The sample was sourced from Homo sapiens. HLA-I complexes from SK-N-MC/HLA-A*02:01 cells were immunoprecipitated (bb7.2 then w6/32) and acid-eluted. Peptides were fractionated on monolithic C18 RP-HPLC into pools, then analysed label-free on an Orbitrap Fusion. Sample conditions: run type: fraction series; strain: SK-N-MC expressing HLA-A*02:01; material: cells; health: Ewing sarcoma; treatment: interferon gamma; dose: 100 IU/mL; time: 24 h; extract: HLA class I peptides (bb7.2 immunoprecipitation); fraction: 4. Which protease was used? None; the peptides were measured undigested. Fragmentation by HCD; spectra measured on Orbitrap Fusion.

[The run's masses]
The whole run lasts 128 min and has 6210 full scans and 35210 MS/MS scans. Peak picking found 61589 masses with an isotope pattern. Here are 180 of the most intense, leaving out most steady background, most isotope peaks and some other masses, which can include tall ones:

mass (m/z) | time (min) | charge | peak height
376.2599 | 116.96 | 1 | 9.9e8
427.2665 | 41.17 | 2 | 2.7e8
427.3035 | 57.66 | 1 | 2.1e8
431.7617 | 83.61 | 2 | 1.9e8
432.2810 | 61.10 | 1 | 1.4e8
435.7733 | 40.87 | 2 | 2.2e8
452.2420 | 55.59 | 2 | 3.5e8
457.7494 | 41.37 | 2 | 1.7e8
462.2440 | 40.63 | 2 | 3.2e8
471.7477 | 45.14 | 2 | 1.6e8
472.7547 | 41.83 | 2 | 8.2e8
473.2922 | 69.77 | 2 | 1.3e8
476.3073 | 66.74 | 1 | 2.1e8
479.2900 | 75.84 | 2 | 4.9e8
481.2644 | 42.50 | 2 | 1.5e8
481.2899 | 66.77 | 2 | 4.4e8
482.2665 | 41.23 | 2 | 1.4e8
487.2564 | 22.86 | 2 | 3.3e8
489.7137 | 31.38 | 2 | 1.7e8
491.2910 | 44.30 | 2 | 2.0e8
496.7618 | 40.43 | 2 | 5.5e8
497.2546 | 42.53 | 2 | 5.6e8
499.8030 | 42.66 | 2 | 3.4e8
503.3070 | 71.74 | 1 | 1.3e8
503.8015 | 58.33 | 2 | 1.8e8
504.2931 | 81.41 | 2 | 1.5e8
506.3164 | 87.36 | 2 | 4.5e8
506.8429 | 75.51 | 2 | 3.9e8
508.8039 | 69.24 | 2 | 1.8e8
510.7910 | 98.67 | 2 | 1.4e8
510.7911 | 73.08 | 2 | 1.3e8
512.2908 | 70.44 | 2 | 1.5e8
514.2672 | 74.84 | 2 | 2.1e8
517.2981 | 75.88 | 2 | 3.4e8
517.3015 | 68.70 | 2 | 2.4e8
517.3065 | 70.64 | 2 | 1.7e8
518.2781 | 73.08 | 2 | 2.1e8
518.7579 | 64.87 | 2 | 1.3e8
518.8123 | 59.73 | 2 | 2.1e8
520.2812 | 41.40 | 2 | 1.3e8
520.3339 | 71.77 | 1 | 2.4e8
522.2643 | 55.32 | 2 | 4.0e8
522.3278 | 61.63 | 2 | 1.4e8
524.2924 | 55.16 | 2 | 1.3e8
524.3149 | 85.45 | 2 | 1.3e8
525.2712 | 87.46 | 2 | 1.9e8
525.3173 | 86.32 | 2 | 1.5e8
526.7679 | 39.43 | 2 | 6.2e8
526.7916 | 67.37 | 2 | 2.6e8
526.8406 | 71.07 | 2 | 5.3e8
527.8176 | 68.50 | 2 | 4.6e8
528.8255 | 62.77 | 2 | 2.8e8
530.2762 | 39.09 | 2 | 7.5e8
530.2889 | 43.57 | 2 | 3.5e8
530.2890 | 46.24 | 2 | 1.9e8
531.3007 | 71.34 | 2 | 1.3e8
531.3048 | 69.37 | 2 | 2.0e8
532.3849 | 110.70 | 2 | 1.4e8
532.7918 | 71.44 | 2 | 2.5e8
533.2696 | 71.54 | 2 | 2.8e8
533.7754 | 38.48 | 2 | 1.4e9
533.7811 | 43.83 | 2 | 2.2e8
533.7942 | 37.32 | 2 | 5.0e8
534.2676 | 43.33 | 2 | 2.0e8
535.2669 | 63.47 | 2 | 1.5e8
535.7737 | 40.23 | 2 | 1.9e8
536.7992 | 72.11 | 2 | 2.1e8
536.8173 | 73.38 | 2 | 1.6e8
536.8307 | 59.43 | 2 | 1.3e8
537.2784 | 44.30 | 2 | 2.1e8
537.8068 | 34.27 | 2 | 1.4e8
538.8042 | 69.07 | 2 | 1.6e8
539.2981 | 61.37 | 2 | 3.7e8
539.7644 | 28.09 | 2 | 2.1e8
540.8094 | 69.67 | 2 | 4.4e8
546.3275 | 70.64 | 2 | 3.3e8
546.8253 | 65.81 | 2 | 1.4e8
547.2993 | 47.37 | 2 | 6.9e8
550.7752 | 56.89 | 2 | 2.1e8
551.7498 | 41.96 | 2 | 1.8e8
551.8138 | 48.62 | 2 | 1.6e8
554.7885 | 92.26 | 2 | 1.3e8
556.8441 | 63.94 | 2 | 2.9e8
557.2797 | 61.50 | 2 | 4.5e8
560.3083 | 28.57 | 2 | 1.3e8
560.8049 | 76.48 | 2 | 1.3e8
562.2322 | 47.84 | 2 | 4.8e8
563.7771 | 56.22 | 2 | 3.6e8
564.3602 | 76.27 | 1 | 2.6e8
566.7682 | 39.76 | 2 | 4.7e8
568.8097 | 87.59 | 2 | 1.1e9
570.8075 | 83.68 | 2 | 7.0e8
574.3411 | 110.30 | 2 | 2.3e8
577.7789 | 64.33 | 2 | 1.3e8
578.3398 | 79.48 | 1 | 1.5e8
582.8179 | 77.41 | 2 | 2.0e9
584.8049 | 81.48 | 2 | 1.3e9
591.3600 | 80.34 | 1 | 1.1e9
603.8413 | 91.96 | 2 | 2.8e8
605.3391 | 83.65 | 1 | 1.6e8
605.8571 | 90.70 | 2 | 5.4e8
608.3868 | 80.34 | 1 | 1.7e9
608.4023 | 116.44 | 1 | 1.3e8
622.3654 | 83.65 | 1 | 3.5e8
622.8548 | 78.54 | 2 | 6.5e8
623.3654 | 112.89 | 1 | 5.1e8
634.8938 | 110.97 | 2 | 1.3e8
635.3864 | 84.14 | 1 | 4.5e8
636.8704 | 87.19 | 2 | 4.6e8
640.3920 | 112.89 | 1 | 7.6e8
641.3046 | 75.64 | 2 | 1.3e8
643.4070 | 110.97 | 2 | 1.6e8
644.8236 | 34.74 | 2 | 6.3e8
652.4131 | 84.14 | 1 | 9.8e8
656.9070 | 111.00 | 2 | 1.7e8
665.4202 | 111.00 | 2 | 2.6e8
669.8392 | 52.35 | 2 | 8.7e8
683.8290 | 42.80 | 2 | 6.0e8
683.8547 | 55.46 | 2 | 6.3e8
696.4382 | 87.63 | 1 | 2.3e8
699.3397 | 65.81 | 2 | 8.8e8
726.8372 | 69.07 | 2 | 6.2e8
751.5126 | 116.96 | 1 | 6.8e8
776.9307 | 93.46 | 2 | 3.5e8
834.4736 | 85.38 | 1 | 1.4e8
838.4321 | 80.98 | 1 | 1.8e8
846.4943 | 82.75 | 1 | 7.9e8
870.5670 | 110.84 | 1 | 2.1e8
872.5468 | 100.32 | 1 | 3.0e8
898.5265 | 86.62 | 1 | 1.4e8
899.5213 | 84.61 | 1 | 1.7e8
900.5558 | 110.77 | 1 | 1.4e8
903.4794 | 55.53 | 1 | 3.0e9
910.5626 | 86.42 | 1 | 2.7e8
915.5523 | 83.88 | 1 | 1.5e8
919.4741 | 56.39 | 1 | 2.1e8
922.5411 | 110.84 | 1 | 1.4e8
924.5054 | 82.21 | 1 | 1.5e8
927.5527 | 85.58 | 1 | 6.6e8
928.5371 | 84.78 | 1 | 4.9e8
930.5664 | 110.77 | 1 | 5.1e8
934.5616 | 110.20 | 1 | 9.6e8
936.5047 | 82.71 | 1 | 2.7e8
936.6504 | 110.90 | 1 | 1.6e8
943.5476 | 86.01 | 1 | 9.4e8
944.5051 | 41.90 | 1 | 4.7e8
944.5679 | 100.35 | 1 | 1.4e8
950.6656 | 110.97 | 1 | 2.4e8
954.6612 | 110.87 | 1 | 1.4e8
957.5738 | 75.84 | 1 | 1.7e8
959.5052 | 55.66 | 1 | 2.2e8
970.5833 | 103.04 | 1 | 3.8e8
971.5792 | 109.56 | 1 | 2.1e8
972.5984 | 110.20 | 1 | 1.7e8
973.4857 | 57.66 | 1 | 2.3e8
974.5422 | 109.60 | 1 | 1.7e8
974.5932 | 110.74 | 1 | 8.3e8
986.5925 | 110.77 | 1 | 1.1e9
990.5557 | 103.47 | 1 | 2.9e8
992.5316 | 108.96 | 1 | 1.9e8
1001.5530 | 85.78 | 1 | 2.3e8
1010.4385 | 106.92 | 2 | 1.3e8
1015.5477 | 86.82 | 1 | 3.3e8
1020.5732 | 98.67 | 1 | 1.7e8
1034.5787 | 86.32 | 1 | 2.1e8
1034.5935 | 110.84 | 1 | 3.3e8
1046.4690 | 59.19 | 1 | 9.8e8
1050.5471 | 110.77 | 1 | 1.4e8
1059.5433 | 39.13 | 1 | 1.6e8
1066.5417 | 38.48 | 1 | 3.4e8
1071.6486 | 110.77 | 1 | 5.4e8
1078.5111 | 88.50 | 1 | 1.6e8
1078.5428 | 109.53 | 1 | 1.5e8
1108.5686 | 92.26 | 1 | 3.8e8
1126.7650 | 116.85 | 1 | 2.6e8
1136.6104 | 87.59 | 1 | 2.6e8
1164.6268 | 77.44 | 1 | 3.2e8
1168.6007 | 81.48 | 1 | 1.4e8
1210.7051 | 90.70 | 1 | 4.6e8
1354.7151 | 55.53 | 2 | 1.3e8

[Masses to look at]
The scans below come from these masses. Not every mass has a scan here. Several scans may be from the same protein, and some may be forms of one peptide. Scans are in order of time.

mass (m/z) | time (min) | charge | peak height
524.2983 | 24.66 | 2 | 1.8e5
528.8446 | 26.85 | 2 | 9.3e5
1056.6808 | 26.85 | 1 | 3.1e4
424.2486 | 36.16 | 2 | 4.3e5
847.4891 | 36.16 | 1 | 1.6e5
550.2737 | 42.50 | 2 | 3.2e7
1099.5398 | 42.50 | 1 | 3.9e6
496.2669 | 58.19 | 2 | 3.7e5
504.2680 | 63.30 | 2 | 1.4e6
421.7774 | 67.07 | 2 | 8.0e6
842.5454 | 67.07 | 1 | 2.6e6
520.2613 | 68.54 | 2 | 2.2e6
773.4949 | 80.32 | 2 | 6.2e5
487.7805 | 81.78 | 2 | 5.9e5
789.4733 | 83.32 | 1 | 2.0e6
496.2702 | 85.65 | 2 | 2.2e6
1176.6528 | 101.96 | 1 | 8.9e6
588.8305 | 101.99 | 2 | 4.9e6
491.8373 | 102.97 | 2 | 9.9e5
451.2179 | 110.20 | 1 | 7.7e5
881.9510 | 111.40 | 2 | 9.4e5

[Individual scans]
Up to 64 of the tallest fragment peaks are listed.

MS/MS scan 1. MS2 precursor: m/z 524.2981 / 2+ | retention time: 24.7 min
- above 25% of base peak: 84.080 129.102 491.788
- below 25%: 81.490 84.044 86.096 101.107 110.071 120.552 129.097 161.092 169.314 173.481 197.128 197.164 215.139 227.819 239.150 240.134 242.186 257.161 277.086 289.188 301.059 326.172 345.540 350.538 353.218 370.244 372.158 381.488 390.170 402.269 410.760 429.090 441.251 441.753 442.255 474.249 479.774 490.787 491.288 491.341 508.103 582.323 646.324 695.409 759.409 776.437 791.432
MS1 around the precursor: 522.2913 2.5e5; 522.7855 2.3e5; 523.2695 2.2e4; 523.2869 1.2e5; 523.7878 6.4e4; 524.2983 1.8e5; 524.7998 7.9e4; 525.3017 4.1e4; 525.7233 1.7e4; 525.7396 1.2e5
Fragment matches: y(2)+ +AA = 161.092, y(3)+ +K = 289.188, y(4)+ +I = 402.269, y(7)+ +LM(+15.99)E = 791.432, b(2)+ +KQ = 257.161, b(3)+ +L = 370.244, b(5)+ +M(+15.99)E = 646.324, b(6)+ +I = 759.409, b(8)++ +KA = 479.774, b(2)-H2O+ = 239.150, b(2)-NH3+ = 240.134, b(3)-NH3+ = 353.218, b(5)-CH4SO+ = 582.323, b(6)-CH4SO+ = 695.409, a(1)+ = 101.107, int. LM(+15.99)E-H2O = 372.158, int. LM(+15.99)E = 390.170, immonium E-H2O = 84.044, immonium K-NH3 = 84.080, immonium L/I = 86.096
Proposed sequence: KQLM(+15.99)EIKAA
Est. probability: 99%
Source protein: E3 ubiquitin-protein ligase HUWE1 (HUWE1, Q7Z6Z7)

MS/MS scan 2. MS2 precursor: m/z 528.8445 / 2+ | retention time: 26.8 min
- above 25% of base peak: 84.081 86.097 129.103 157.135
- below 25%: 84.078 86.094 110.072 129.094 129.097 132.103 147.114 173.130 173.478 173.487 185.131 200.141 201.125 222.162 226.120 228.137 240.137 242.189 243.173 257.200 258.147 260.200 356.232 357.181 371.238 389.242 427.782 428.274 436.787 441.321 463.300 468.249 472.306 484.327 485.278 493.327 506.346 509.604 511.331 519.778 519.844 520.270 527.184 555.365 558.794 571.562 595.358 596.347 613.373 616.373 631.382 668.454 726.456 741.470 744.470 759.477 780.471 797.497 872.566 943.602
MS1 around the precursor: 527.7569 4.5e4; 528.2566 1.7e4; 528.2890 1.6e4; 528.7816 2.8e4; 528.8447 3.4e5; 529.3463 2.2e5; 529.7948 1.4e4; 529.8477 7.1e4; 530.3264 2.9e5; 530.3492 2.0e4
Fragment matches: y(1)+ +I = 132.103, y(2)+ +K = 260.200, y(3)+ +E = 389.242, y(5)+ +NL = 616.373, y(6)+ +K = 744.470, y(7)+ +K = 872.566, y(7)++ = 436.787, y(8)++ +L = 493.327, b(2)+ +AL = 185.131, b(4)+ +KK = 441.321, b(5)+ +N = 555.365, b(6)+ +L = 668.454, b(7)+ +E = 797.497, b(8)++ +K = 463.300, y(2)-H2O+ = 242.189, y(2)-NH3+ = 243.173, y(6)-H2O+ = 726.456, y(7)-H2O++ = 427.782, y(7)-NH3++ = 428.274, y(8)-H2O++ = 484.327, b(7)-NH3+ = 780.471, a(2)+ = 157.135, precursor-H2O++ = 519.844, int. NL-CO = 200.141, int. NL = 228.137, int. EK-H2O = 240.137, int. KK = 257.200, int. EK = 258.147, int. KNL = 356.232, int. NLE = 357.181, int. KNLE = 485.278, immonium K-NH3 = 84.081, immonium L/I = 86.097
Proposed sequence: ALKKNLEKI
Est. probability: 99%
Source protein: Centromere protein H (CENPH, Q9H3R5)

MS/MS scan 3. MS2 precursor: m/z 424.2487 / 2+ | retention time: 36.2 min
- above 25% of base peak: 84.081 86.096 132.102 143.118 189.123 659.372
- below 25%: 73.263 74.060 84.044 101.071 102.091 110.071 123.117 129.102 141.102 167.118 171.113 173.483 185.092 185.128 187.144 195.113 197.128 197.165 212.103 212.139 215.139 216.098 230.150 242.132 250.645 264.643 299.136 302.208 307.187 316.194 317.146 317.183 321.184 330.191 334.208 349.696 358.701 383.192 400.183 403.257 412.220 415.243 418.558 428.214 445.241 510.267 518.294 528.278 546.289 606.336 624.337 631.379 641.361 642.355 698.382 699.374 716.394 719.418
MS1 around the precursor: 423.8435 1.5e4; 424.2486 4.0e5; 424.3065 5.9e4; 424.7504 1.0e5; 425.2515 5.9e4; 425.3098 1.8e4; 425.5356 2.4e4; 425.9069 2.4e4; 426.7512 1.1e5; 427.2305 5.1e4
Fragment matches: y(1)+ +L = 132.102, y(2)+ +G = 189.123, y(3)+ +I = 302.208, y(4)+ +T = 403.257, b(2)+ +KT = 230.150, b(3)+ +S = 317.183, b(4)+ +Q = 445.241, b(5)+ +T = 546.289, b(6)+ +I = 659.372, b(6)++ = 330.191, b(7)+ +G = 716.394, b(7)++ = 358.701, y(2)-H2O+ = 171.113, b(2)-H2O+ = 212.139, b(4)-NH3+ = 428.214, b(5)-H2O+ = 528.278, b(5)-H2O++ = 264.643, b(6)-H2O+ = 641.361, b(6)-H2O++ = 321.184, b(7)-H2O+ = 698.382, b(7)-NH3+ = 699.374, b(7)-H2O++ = 349.696, a(5)+ = 518.294, a(6)+ = 631.379, precursor-H2O++ = 415.243, int. TI-CO = 187.144, int. TI-H2O = 197.128, int. TI = 215.139, int. SQ = 216.098, int. TSQ-H2O = 299.136, int. TSQ = 317.146, immonium T = 74.060, immonium Q-NH3 = 84.044, immonium K-NH3 = 84.081, immonium L/I = 86.096, immonium Q = 101.071
Proposed sequence: KTSQTIGL
Est. probability: 99%
Source protein: Leukocyte surface antigen CD53 (CD53, P19397)

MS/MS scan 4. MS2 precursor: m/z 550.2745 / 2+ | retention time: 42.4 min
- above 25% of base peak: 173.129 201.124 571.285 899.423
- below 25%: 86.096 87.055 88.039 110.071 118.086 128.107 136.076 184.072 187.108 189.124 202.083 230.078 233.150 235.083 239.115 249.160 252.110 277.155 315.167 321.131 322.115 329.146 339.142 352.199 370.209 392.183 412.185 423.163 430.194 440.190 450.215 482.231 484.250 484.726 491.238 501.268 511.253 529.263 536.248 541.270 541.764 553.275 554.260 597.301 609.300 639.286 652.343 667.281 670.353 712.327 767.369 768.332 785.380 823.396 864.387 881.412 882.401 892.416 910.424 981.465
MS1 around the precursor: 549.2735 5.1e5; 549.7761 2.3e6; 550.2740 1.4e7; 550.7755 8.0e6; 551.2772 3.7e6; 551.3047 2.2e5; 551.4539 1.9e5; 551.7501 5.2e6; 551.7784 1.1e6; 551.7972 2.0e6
Fragment matches: y(2)+ +TL = 233.150, y(3)+ +H = 370.209, y(4)+ +N = 484.250, y(5)+ +S = 571.285, y(6)+ +V = 670.353, y(7)+ +D = 785.380, y(8)+ +N = 899.423, y(8)++ = 450.215, b(2)+ +SL = 201.124, b(3)+ +N = 315.167, b(4)+ +D = 430.194, b(5)+ +V = 529.263, b(9)++ = 484.726, y(3)-H2O+ = 352.199, y(5)-H2O+ = 553.275, y(5)-NH3+ = 554.260, y(6)-H2O+ = 652.343, y(7)-H2O+ = 767.369, y(8)-H2O+ = 881.412, y(8)-NH3+ = 882.401, b(4)-H2O+ = 412.185, b(5)-H2O+ = 511.253, b(7)-H2O+ = 712.327, a(2)+ = 173.129, a(5)+ = 501.268, precursor-H2O++ = 541.270, precursor-NH3++ = 541.764, int. SN-H2O = 184.072, int. VS = 187.108, int. SN = 202.083, int. ND = 230.078, int. HT = 239.115, int. NH = 252.110, int. SNH-H2O = 321.131, int. NDV = 329.146, int. SNH = 339.142, int. SNHT = 440.190, immonium L/I = 86.096, immonium N = 87.055, immonium D = 88.039, immonium H = 110.071
Proposed sequence: SLNDVSNHTL
Est. probability: 99%
Source protein: Ubiquitin carboxyl-terminal hydrolase 42 (USP42, Q9H9J4)

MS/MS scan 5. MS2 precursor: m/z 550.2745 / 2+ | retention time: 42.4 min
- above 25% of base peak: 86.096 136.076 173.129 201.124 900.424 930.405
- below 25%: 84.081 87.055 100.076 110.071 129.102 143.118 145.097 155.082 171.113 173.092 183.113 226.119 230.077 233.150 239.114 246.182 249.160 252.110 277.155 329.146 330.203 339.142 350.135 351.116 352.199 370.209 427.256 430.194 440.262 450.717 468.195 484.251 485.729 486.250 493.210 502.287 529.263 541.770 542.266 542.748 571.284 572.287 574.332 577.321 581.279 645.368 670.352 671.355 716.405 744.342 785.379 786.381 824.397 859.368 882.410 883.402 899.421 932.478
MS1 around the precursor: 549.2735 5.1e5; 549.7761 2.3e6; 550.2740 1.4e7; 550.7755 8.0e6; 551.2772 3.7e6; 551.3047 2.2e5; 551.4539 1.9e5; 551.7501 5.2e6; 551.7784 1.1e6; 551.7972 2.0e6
Same precursor as scan 4 and at about the same time. Shared peaks include scan 4's b(5)+, y(2)+, y(3)+, y(4)+, y(5)+, y(6)+, y(7)+ and y(8)+.
Fragment matches: y(2)+ +TL = 233.150, y(3)+ +H = 370.209, y(4)+ +N = 484.251, y(5)+ +S = 571.284, y(6)+ +V = 670.352, y(7)+ +D = 785.379, y(8)+ +N = 899.421, b(2)+ +SL = 201.124, b(4)+ +ND = 430.194, b(5)+ +V = 529.263, y(3)-H2O+ = 352.199, b(2)-H2O+ = 183.113, a(2)+ = 173.129, int. NDV = 329.146, int. SNH = 339.142, immonium L/I = 86.096, immonium N = 87.055, immonium H = 110.071
Proposed sequence: SLNDVSNHTL
Est. probability: 99%
Source protein: Ubiquitin carboxyl-terminal hydrolase 42 (USP42, Q9H9J4)

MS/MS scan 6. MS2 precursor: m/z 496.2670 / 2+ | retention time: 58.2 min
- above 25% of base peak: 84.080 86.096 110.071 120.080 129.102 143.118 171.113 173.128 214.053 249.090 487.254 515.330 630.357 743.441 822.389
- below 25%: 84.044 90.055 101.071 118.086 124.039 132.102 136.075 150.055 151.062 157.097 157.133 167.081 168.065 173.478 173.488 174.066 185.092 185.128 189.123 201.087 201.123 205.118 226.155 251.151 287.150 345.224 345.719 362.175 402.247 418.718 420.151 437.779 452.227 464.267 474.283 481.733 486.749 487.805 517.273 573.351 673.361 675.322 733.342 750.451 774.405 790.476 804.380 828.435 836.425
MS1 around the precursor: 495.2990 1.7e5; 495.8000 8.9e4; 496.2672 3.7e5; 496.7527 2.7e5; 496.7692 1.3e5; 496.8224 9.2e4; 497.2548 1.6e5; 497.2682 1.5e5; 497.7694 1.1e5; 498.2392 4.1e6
Fragment matches: y(1)+ +I = 132.102, y(3)+ +GR = 345.224, y(5)+ +GL = 515.330, y(6)+ +D = 630.357, y(7)+ +L = 743.441, b(2)+ +TM(+15.99) = 249.090, b(3)+ +L = 362.175, b(2)-CH4SO+ = 185.092, precursor-CH4SO++ = 464.267, immonium L/I = 86.096
Proposed sequence: TM(+15.99)LDGLGRI
Est. probability: 99%
Source protein: COMM domain-containing protein 9 (COMMD9, Q9P000)

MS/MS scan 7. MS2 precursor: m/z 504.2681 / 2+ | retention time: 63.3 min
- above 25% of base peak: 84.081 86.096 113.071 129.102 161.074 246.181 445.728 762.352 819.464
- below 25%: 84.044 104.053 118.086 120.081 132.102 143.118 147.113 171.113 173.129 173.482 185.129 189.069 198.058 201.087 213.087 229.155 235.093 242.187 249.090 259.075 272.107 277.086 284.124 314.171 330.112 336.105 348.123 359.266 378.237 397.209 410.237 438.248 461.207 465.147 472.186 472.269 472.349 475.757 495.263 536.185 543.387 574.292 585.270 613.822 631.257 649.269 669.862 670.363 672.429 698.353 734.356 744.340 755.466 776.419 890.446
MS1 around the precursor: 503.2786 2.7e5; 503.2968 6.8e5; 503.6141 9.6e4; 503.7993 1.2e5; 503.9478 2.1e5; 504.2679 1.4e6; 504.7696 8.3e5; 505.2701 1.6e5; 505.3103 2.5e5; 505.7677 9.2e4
Fragment matches: y(1)+ +V = 118.086, y(2)+ +K = 246.181, y(3)+ +L = 359.266, y(4)+ +L = 472.349, y(5)+ +A = 543.387, y(6)+ +E = 672.429, y(7)+ +M(+15.99) = 819.464, y(7)++ = 410.237, y(8)++ +M = 475.757, b(2)+ +GM = 189.069, b(3)+ +M(+15.99) = 336.105, b(4)+ +E = 465.147, b(5)+ +A = 536.185, b(6)+ +L = 649.269, b(7)+ +L = 762.352, b(8)+ +K = 890.446, b(8)++ = 445.728, y(2)-NH3+ = 229.155, y(7)-CH4SO+ = 755.466, y(7)-CH4SO++ = 378.237, b(3)-CH4SO+ = 272.107, b(5)-CH4SO+ = 472.186, b(6)-CH4SO+ = 585.270, b(6)-H2O+ = 631.257, b(7)-CH4SO+ = 698.353, b(7)-H2O+ = 744.340, a(2)+ = 161.074, a(7)+ = 734.356, precursor-CH4SO++ = 472.269, precursor-H2O++ = 495.263, int. AL = 185.129, int. EA = 201.087, int. LK = 242.187, int. M(+15.99)E-CO = 249.090, int. M(+15.99)E-H2O = 259.075, int. M(+15.99)E = 277.086, int. EAL = 314.171, int. M(+15.99)EA-H2O = 330.112, int. M(+15.99)EA = 348.123, int. M(+15.99)EAL = 461.207, immonium E-H2O = 84.044, immonium K-NH3 = 84.081, immonium L/I = 86.096, immonium M = 104.053
Proposed sequence: GMM(+15.99)EALLKV
Est. probability: 99%
Source protein: E3 ubiquitin-protein ligase HUWE1 (HUWE1, Q7Z6Z7)

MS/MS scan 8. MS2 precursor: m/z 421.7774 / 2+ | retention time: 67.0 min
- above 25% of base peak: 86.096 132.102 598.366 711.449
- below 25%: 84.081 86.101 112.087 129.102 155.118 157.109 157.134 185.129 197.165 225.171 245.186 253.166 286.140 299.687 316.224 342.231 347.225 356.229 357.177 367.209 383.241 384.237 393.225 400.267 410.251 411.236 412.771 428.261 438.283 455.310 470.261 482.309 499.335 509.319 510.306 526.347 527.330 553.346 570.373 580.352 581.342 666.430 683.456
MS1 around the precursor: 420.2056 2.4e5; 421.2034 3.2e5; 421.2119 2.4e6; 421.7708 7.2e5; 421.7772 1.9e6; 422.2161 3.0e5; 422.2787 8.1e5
Fragment matches: y(1)+ +L = 132.102, y(2)+ +L = 245.186, y(3)+ +A = 316.224, b(4)+ = 428.261, b(5)+ +V = 527.330, b(6)+ +A = 598.366, b(6)++ = 299.687, b(7)+ +L = 711.449, b(7)++ = 356.229, b(2)-NH3+ = 253.166, b(4)-H2O+ = 410.251, b(4)-NH3+ = 411.236, b(5)-H2O+ = 509.319, b(5)-NH3+ = 510.306, b(6)-H2O+ = 580.352, b(6)-NH3+ = 581.342, b(7)-H2O++ = 347.225, a(4)+ = 400.267, a(5)+ = 499.335, a(6)+ = 570.373, a(7)+ = 683.456, precursor-H2O++ = 412.771, int. AL-CO = 157.134, int. AL = 185.129, immonium L/I = 86.096, immonium R-NH3 = 112.087
Proposed sequence: RLGTVALL
Est. probability: 90%
Source protein: Required for excision 1-B domain-containing protein (REX1BD, Q96EN9)

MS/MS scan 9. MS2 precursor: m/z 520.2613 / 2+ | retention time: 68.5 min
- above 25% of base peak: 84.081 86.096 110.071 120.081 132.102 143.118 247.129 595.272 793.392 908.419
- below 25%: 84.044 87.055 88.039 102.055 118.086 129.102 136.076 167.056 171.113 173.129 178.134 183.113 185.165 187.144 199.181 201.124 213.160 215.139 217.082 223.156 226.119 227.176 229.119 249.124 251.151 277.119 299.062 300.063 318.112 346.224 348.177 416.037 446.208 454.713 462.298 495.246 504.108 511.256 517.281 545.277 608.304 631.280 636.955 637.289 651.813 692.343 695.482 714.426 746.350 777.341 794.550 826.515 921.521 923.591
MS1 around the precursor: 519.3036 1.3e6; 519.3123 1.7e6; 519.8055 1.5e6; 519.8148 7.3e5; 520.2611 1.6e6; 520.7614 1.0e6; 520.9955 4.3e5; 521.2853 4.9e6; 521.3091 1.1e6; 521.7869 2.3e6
Fragment matches: y(1)+ +L = 132.102, y(2)+ +D = 247.129, y(3)+ +T = 348.177, y(4)+ +F = 495.246, b(4)+ = 446.208, b(5)+ +V = 545.277, b(6)+ +F = 692.343, b(7)+ +T = 793.392, b(8)+ +D = 908.419, b(8)++ = 454.713, y(2)-H2O+ = 229.119, a(5)+ = 517.281, precursor-H2O++ = 511.256, int. TD = 217.082, int. FT = 249.124, int. MGE = 318.112, immonium E-H2O = 84.044, immonium K-NH3 = 84.081, immonium L/I = 86.096, immonium D = 88.039, immonium E = 102.055, immonium F = 120.081
Proposed sequence: KMGEVFTDL
Est. probability: 99%
Source protein: Guided entry of tail-anchored proteins factor CAMLG (CAMLG, P49069)

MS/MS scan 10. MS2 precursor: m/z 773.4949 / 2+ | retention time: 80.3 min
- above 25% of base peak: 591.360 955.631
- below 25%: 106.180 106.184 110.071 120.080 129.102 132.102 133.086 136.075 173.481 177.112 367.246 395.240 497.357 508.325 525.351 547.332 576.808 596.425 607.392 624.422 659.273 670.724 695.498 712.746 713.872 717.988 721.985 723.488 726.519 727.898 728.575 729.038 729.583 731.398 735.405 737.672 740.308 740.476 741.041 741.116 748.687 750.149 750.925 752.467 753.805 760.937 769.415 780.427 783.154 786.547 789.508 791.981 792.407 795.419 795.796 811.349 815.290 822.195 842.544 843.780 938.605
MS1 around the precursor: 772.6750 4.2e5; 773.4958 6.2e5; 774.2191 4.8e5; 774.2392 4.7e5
Fragment matches: no ion series assigned
Proposed sequence: no peptide assigned

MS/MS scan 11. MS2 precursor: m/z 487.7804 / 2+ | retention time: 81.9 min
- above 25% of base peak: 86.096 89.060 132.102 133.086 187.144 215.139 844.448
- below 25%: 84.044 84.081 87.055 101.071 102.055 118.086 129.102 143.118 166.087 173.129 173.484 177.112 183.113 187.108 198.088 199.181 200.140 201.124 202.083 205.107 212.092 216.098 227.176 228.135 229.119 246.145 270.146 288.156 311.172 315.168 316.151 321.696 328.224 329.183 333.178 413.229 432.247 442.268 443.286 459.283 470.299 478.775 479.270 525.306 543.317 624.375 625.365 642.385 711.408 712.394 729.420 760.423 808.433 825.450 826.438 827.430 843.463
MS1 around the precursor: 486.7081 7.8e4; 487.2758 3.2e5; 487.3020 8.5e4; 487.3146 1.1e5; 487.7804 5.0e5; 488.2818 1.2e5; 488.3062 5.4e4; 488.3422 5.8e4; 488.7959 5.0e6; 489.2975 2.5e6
Fragment matches: y(1)+ +L = 132.102, y(2)+ +N = 246.145, y(3)+ +S = 333.178, y(4)+ +V = 432.247, y(7)+ +LNT = 760.423, b(2)+ +TL = 215.139, b(3)+ +L = 328.224, b(4)+ +N = 442.268, b(5)+ +T = 543.317, b(6)+ +V = 642.385, b(7)+ +S = 729.420, b(8)+ +N = 843.463, y(2)-H2O+ = 228.135, y(2)-NH3+ = 229.119, y(3)-H2O+ = 315.168, y(3)-NH3+ = 316.151, b(5)-H2O+ = 525.306, b(6)-H2O+ = 624.375, b(7)-H2O+ = 711.408, b(7)-NH3+ = 712.394, b(8)-H2O+ = 825.450, b(8)-NH3+ = 826.438, a(2)+ = 187.144, precursor-H2O++ = 478.775, precursor-NH3++ = 479.270, int. TV-CO = 173.129, int. TV-H2O = 183.113, int. VS = 187.108, int. NT-H2O = 198.088, int. LL-CO = 199.181, int. TV = 201.124, int. SN = 202.083, int. NT = 216.098, int. LL = 227.176, int. TVS-H2O = 270.146, int. TVS = 288.156, int. LNT-H2O = 311.172, int. LNT = 329.183, immonium L/I = 86.096, immonium N = 87.055
Proposed sequence: TLLNTVSNL
Est. probability: 99%
Source protein: Acetyl-coenzyme A transporter 1 (SLC33A1, O00400)

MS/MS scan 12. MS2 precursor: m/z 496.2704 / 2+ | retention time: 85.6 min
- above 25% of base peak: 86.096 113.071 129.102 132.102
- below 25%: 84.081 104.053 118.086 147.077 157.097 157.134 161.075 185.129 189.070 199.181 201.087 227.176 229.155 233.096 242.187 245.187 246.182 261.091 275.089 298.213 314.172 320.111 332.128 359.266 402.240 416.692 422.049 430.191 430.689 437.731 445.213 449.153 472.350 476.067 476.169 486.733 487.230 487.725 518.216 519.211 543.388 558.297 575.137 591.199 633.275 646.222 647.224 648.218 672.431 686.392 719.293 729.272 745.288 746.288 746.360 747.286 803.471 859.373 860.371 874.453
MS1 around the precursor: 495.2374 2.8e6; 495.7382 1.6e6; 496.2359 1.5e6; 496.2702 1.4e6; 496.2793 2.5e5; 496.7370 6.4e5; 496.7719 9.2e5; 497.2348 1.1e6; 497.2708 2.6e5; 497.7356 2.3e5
Against scan 7, this peptide measures about 16.00 Da lighter. Recurring here: scan 7's b(2)+, y(1)+, y(2)+, y(3)+, y(4)+, y(5)+ and y(6)+. Moved by the same mass: that scan's b(3)+ to 320.111, b(4)+ to 449.153, b(6)+ to 633.275, b(7)+ to 746.360, b(8)+ to 874.453.
Fragment matches: y(1)+ +V = 118.086, y(2)+ +K = 246.182, y(3)+ +L = 359.266, y(4)+ +L = 472.350, y(5)+ +A = 543.388, y(6)+ +E = 672.431, y(7)+ +M = 803.471, y(7)++ = 402.240, b(2)+ +GM = 189.070, b(3)+ +M = 320.111, b(4)+ +E = 449.153, b(6)+ +AL = 633.275, b(7)+ +L = 746.360, b(8)+ +K = 874.453, b(8)++ = 437.731, y(2)-NH3+ = 229.155, a(2)+ = 161.075, int. AL-CO = 157.134, int. AL = 185.129, int. LL-CO = 199.181, int. EA = 201.087, int. LL = 227.176, int. ME-CO = 233.096, int. LK = 242.187, int. ME = 261.091, int. ALL = 298.213, int. EAL = 314.172, int. MEA = 332.128, int. MEAL = 445.213, immonium K-NH3 = 84.081, immonium L/I = 86.096, immonium M = 104.053
Proposed sequence: GMMEALLKV
Est. probability: 99%
Source protein: E3 ubiquitin-protein ligase HUWE1 (HUWE1, Q7Z6Z7)

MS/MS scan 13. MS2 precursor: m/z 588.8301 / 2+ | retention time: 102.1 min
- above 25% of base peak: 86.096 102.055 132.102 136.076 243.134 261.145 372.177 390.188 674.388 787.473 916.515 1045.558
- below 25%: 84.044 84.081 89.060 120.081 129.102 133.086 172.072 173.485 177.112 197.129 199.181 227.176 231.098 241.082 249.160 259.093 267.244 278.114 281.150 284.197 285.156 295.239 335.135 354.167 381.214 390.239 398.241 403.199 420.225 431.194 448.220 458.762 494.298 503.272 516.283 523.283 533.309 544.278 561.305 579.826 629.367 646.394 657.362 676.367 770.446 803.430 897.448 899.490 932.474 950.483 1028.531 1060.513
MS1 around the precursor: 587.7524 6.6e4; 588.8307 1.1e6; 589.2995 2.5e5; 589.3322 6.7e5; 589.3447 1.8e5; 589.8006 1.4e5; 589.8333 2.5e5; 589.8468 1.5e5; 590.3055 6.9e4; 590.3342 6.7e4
Fragment matches: y(1)+ +L = 132.102, y(2)+ +E = 261.145, y(3)+ +E = 390.188, y(4)+ +I = 503.272, y(8)+ = 950.483, b(2)+ +IL = 227.176, b(3)+ +Y = 390.239, b(5)+ +NG = 561.305, b(6)+ +L = 674.388, b(7)+ +I = 787.473, b(8)+ +E = 916.515, b(9)+ +E = 1045.558, y(2)-H2O+ = 243.134, y(3)-H2O+ = 372.177, y(8)-H2O+ = 932.474, b(5)-NH3+ = 544.278, b(6)-NH3+ = 657.362, b(7)-NH3+ = 770.446, b(8)-NH3+ = 899.490, b(9)-NH3+ = 1028.531, a(2)+ = 199.181, a(5)+ = 533.309, a(6)+ = 646.394, precursor-H2O++ = 579.826, int. NG = 172.072, int. EE-CO = 231.098, int. EE-H2O = 241.082, int. EE = 259.093, int. YN = 278.114, int. GLI = 284.197, int. NGL = 285.156, int. YNG = 335.135, int. NGLI = 398.241, int. LYNG = 448.220, immonium E-H2O = 84.044, immonium L/I = 86.096, immonium E = 102.055, immonium Y = 136.076
Proposed sequence: ILYNGLIEEL
Est. probability: 90%
Next best: GLLNYLLEEI, 10%
More than one peptide fits the precursor and some of the fragments.
Source protein: E3 ubiquitin-protein ligase HUWE1 (HUWE1, Q7Z6Z7)

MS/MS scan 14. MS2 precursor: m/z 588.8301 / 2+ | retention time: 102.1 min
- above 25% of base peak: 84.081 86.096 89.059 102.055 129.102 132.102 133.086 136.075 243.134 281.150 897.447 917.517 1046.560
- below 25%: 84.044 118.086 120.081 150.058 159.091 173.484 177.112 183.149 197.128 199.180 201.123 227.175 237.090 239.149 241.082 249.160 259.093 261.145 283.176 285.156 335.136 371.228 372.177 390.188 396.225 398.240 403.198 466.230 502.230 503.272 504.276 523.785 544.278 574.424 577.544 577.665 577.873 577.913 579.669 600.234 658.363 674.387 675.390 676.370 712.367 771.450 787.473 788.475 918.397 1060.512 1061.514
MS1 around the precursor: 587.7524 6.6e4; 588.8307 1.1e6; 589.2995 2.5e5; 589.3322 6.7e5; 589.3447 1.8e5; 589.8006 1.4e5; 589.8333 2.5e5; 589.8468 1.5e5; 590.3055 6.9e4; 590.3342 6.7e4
Same precursor as scan 13 and at about the same time. Shared peaks include scan 13's b(2)+, b(6)+, b(7)+, y(1)+, y(2)+, y(3)+ and y(4)+.
Fragment matches: y(1)+ +L = 132.102, y(2)+ +E = 261.145, y(3)+ +E = 390.188, y(4)+ +I = 503.272, b(2)+ +IL = 227.175, b(6)+ = 674.387, b(7)+ +I = 787.473, y(2)-H2O+ = 243.134, y(3)-H2O+ = 372.177, b(5)-NH3+ = 544.278, a(2)+ = 199.180, int. NGL = 285.156, int. YNG = 335.136, int. NGLI = 398.240, immonium E-H2O = 84.044, immonium L/I = 86.096, immonium E = 102.055, immonium Y = 136.075
Proposed sequence: ILYNGLIEEL
Est. probability: 99%
Source protein: E3 ubiquitin-protein ligase HUWE1 (HUWE1, Q7Z6Z7)

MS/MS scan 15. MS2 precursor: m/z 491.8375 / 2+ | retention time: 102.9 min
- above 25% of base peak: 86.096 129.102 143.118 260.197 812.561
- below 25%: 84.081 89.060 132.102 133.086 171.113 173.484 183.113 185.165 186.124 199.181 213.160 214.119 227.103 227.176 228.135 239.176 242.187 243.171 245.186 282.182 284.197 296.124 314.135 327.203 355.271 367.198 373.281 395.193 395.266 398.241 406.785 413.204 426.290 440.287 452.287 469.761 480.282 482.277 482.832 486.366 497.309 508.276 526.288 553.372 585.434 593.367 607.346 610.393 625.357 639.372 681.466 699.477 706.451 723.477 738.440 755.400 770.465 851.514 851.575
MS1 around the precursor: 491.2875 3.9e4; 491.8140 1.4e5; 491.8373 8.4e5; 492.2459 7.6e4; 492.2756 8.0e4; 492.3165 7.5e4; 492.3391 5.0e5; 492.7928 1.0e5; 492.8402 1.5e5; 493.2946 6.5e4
Fragment matches: y(1)+ +L = 132.102, y(2)+ +K = 260.197, y(3)+ +I = 373.281, y(4)+ +L = 486.366, y(5)+ +V = 585.434, y(6)+ +N = 699.477, y(7)+ +L = 812.561, y(7)++ = 406.785, b(2)+ +GI = 171.113, b(3)+ +L = 284.197, b(4)+ +N = 398.241, b(5)+ +V = 497.309, b(6)+ +L = 610.393, b(7)+ +I = 723.477, b(8)+ +K = 851.575, b(8)++ = 426.290, y(2)-H2O+ = 242.187, y(2)-NH3+ = 243.171, y(3)-H2O+ = 355.271, b(5)-NH3+ = 480.282, b(6)-NH3+ = 593.367, b(7)-NH3+ = 706.451, a(2)+ = 143.118, precursor-H2O++ = 482.832, int. VL-CO = 185.165, int. NV-CO = 186.124, int. IL-CO = 199.181, int. VL = 213.160, int. NV = 214.119, int. IL = 227.176, int. LN = 228.135, int. LNV = 327.203, int. ILNV = 440.287, immonium K-NH3 = 84.081, immonium L/I = 86.096
Proposed sequence: GILNVLIKL
Est. probability: 99%
Source protein: E3 ubiquitin-protein ligase HUWE1 (HUWE1, Q7Z6Z7)

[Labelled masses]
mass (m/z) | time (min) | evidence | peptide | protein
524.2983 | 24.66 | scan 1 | KQLM(+15.99)EIKAA | HUWE1
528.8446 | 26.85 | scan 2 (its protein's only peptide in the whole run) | ALKKNLEKI | CENPH (rests on one peptide)
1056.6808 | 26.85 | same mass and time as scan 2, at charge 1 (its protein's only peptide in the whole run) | ALKKNLEKI | CENPH (rests on one peptide)
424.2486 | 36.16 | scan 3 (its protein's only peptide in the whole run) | KTSQTIGL | CD53 (rests on one peptide)
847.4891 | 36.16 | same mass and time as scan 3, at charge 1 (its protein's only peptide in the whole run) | KTSQTIGL | CD53 (rests on one peptide)
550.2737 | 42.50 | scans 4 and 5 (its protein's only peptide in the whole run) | SLNDVSNHTL | USP42 (rests on one peptide)
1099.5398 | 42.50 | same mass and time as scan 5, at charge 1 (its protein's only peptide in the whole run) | SLNDVSNHTL | USP42 (rests on one peptide)
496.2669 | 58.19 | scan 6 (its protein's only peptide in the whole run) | TM(+15.99)LDGLGRI | COMMD9 (rests on one peptide)
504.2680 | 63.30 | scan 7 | GMM(+15.99)EALLKV | HUWE1
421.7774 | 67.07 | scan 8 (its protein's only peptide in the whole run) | RLGTVALL | REX1BD (rests on one peptide)
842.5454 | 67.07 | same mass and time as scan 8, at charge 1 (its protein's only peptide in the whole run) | RLGTVALL | REX1BD (rests on one peptide)
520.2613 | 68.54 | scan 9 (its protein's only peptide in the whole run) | KMGEVFTDL | CAMLG (rests on one peptide)
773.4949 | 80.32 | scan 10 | unknown | -
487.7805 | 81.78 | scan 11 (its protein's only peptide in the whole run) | TLLNTVSNL | SLC33A1 (rests on one peptide)
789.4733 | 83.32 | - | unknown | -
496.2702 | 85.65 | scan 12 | GMMEALLKV | HUWE1
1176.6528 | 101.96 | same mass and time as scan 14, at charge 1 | ILYNGLIEEL | HUWE1
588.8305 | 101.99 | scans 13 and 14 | ILYNGLIEEL | HUWE1
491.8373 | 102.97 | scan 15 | GILNVLIKL | HUWE1
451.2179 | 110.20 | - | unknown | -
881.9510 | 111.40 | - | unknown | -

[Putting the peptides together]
- Scans 1, 7, 12, 13, 14 and 15: 4 peptides of E3 ubiquitin-protein ligase HUWE1 (HUWE1, Q7Z6Z7). These scans cover residues 300-309, 318-326, 407-415 and 1552-1560 of its 4374 residues.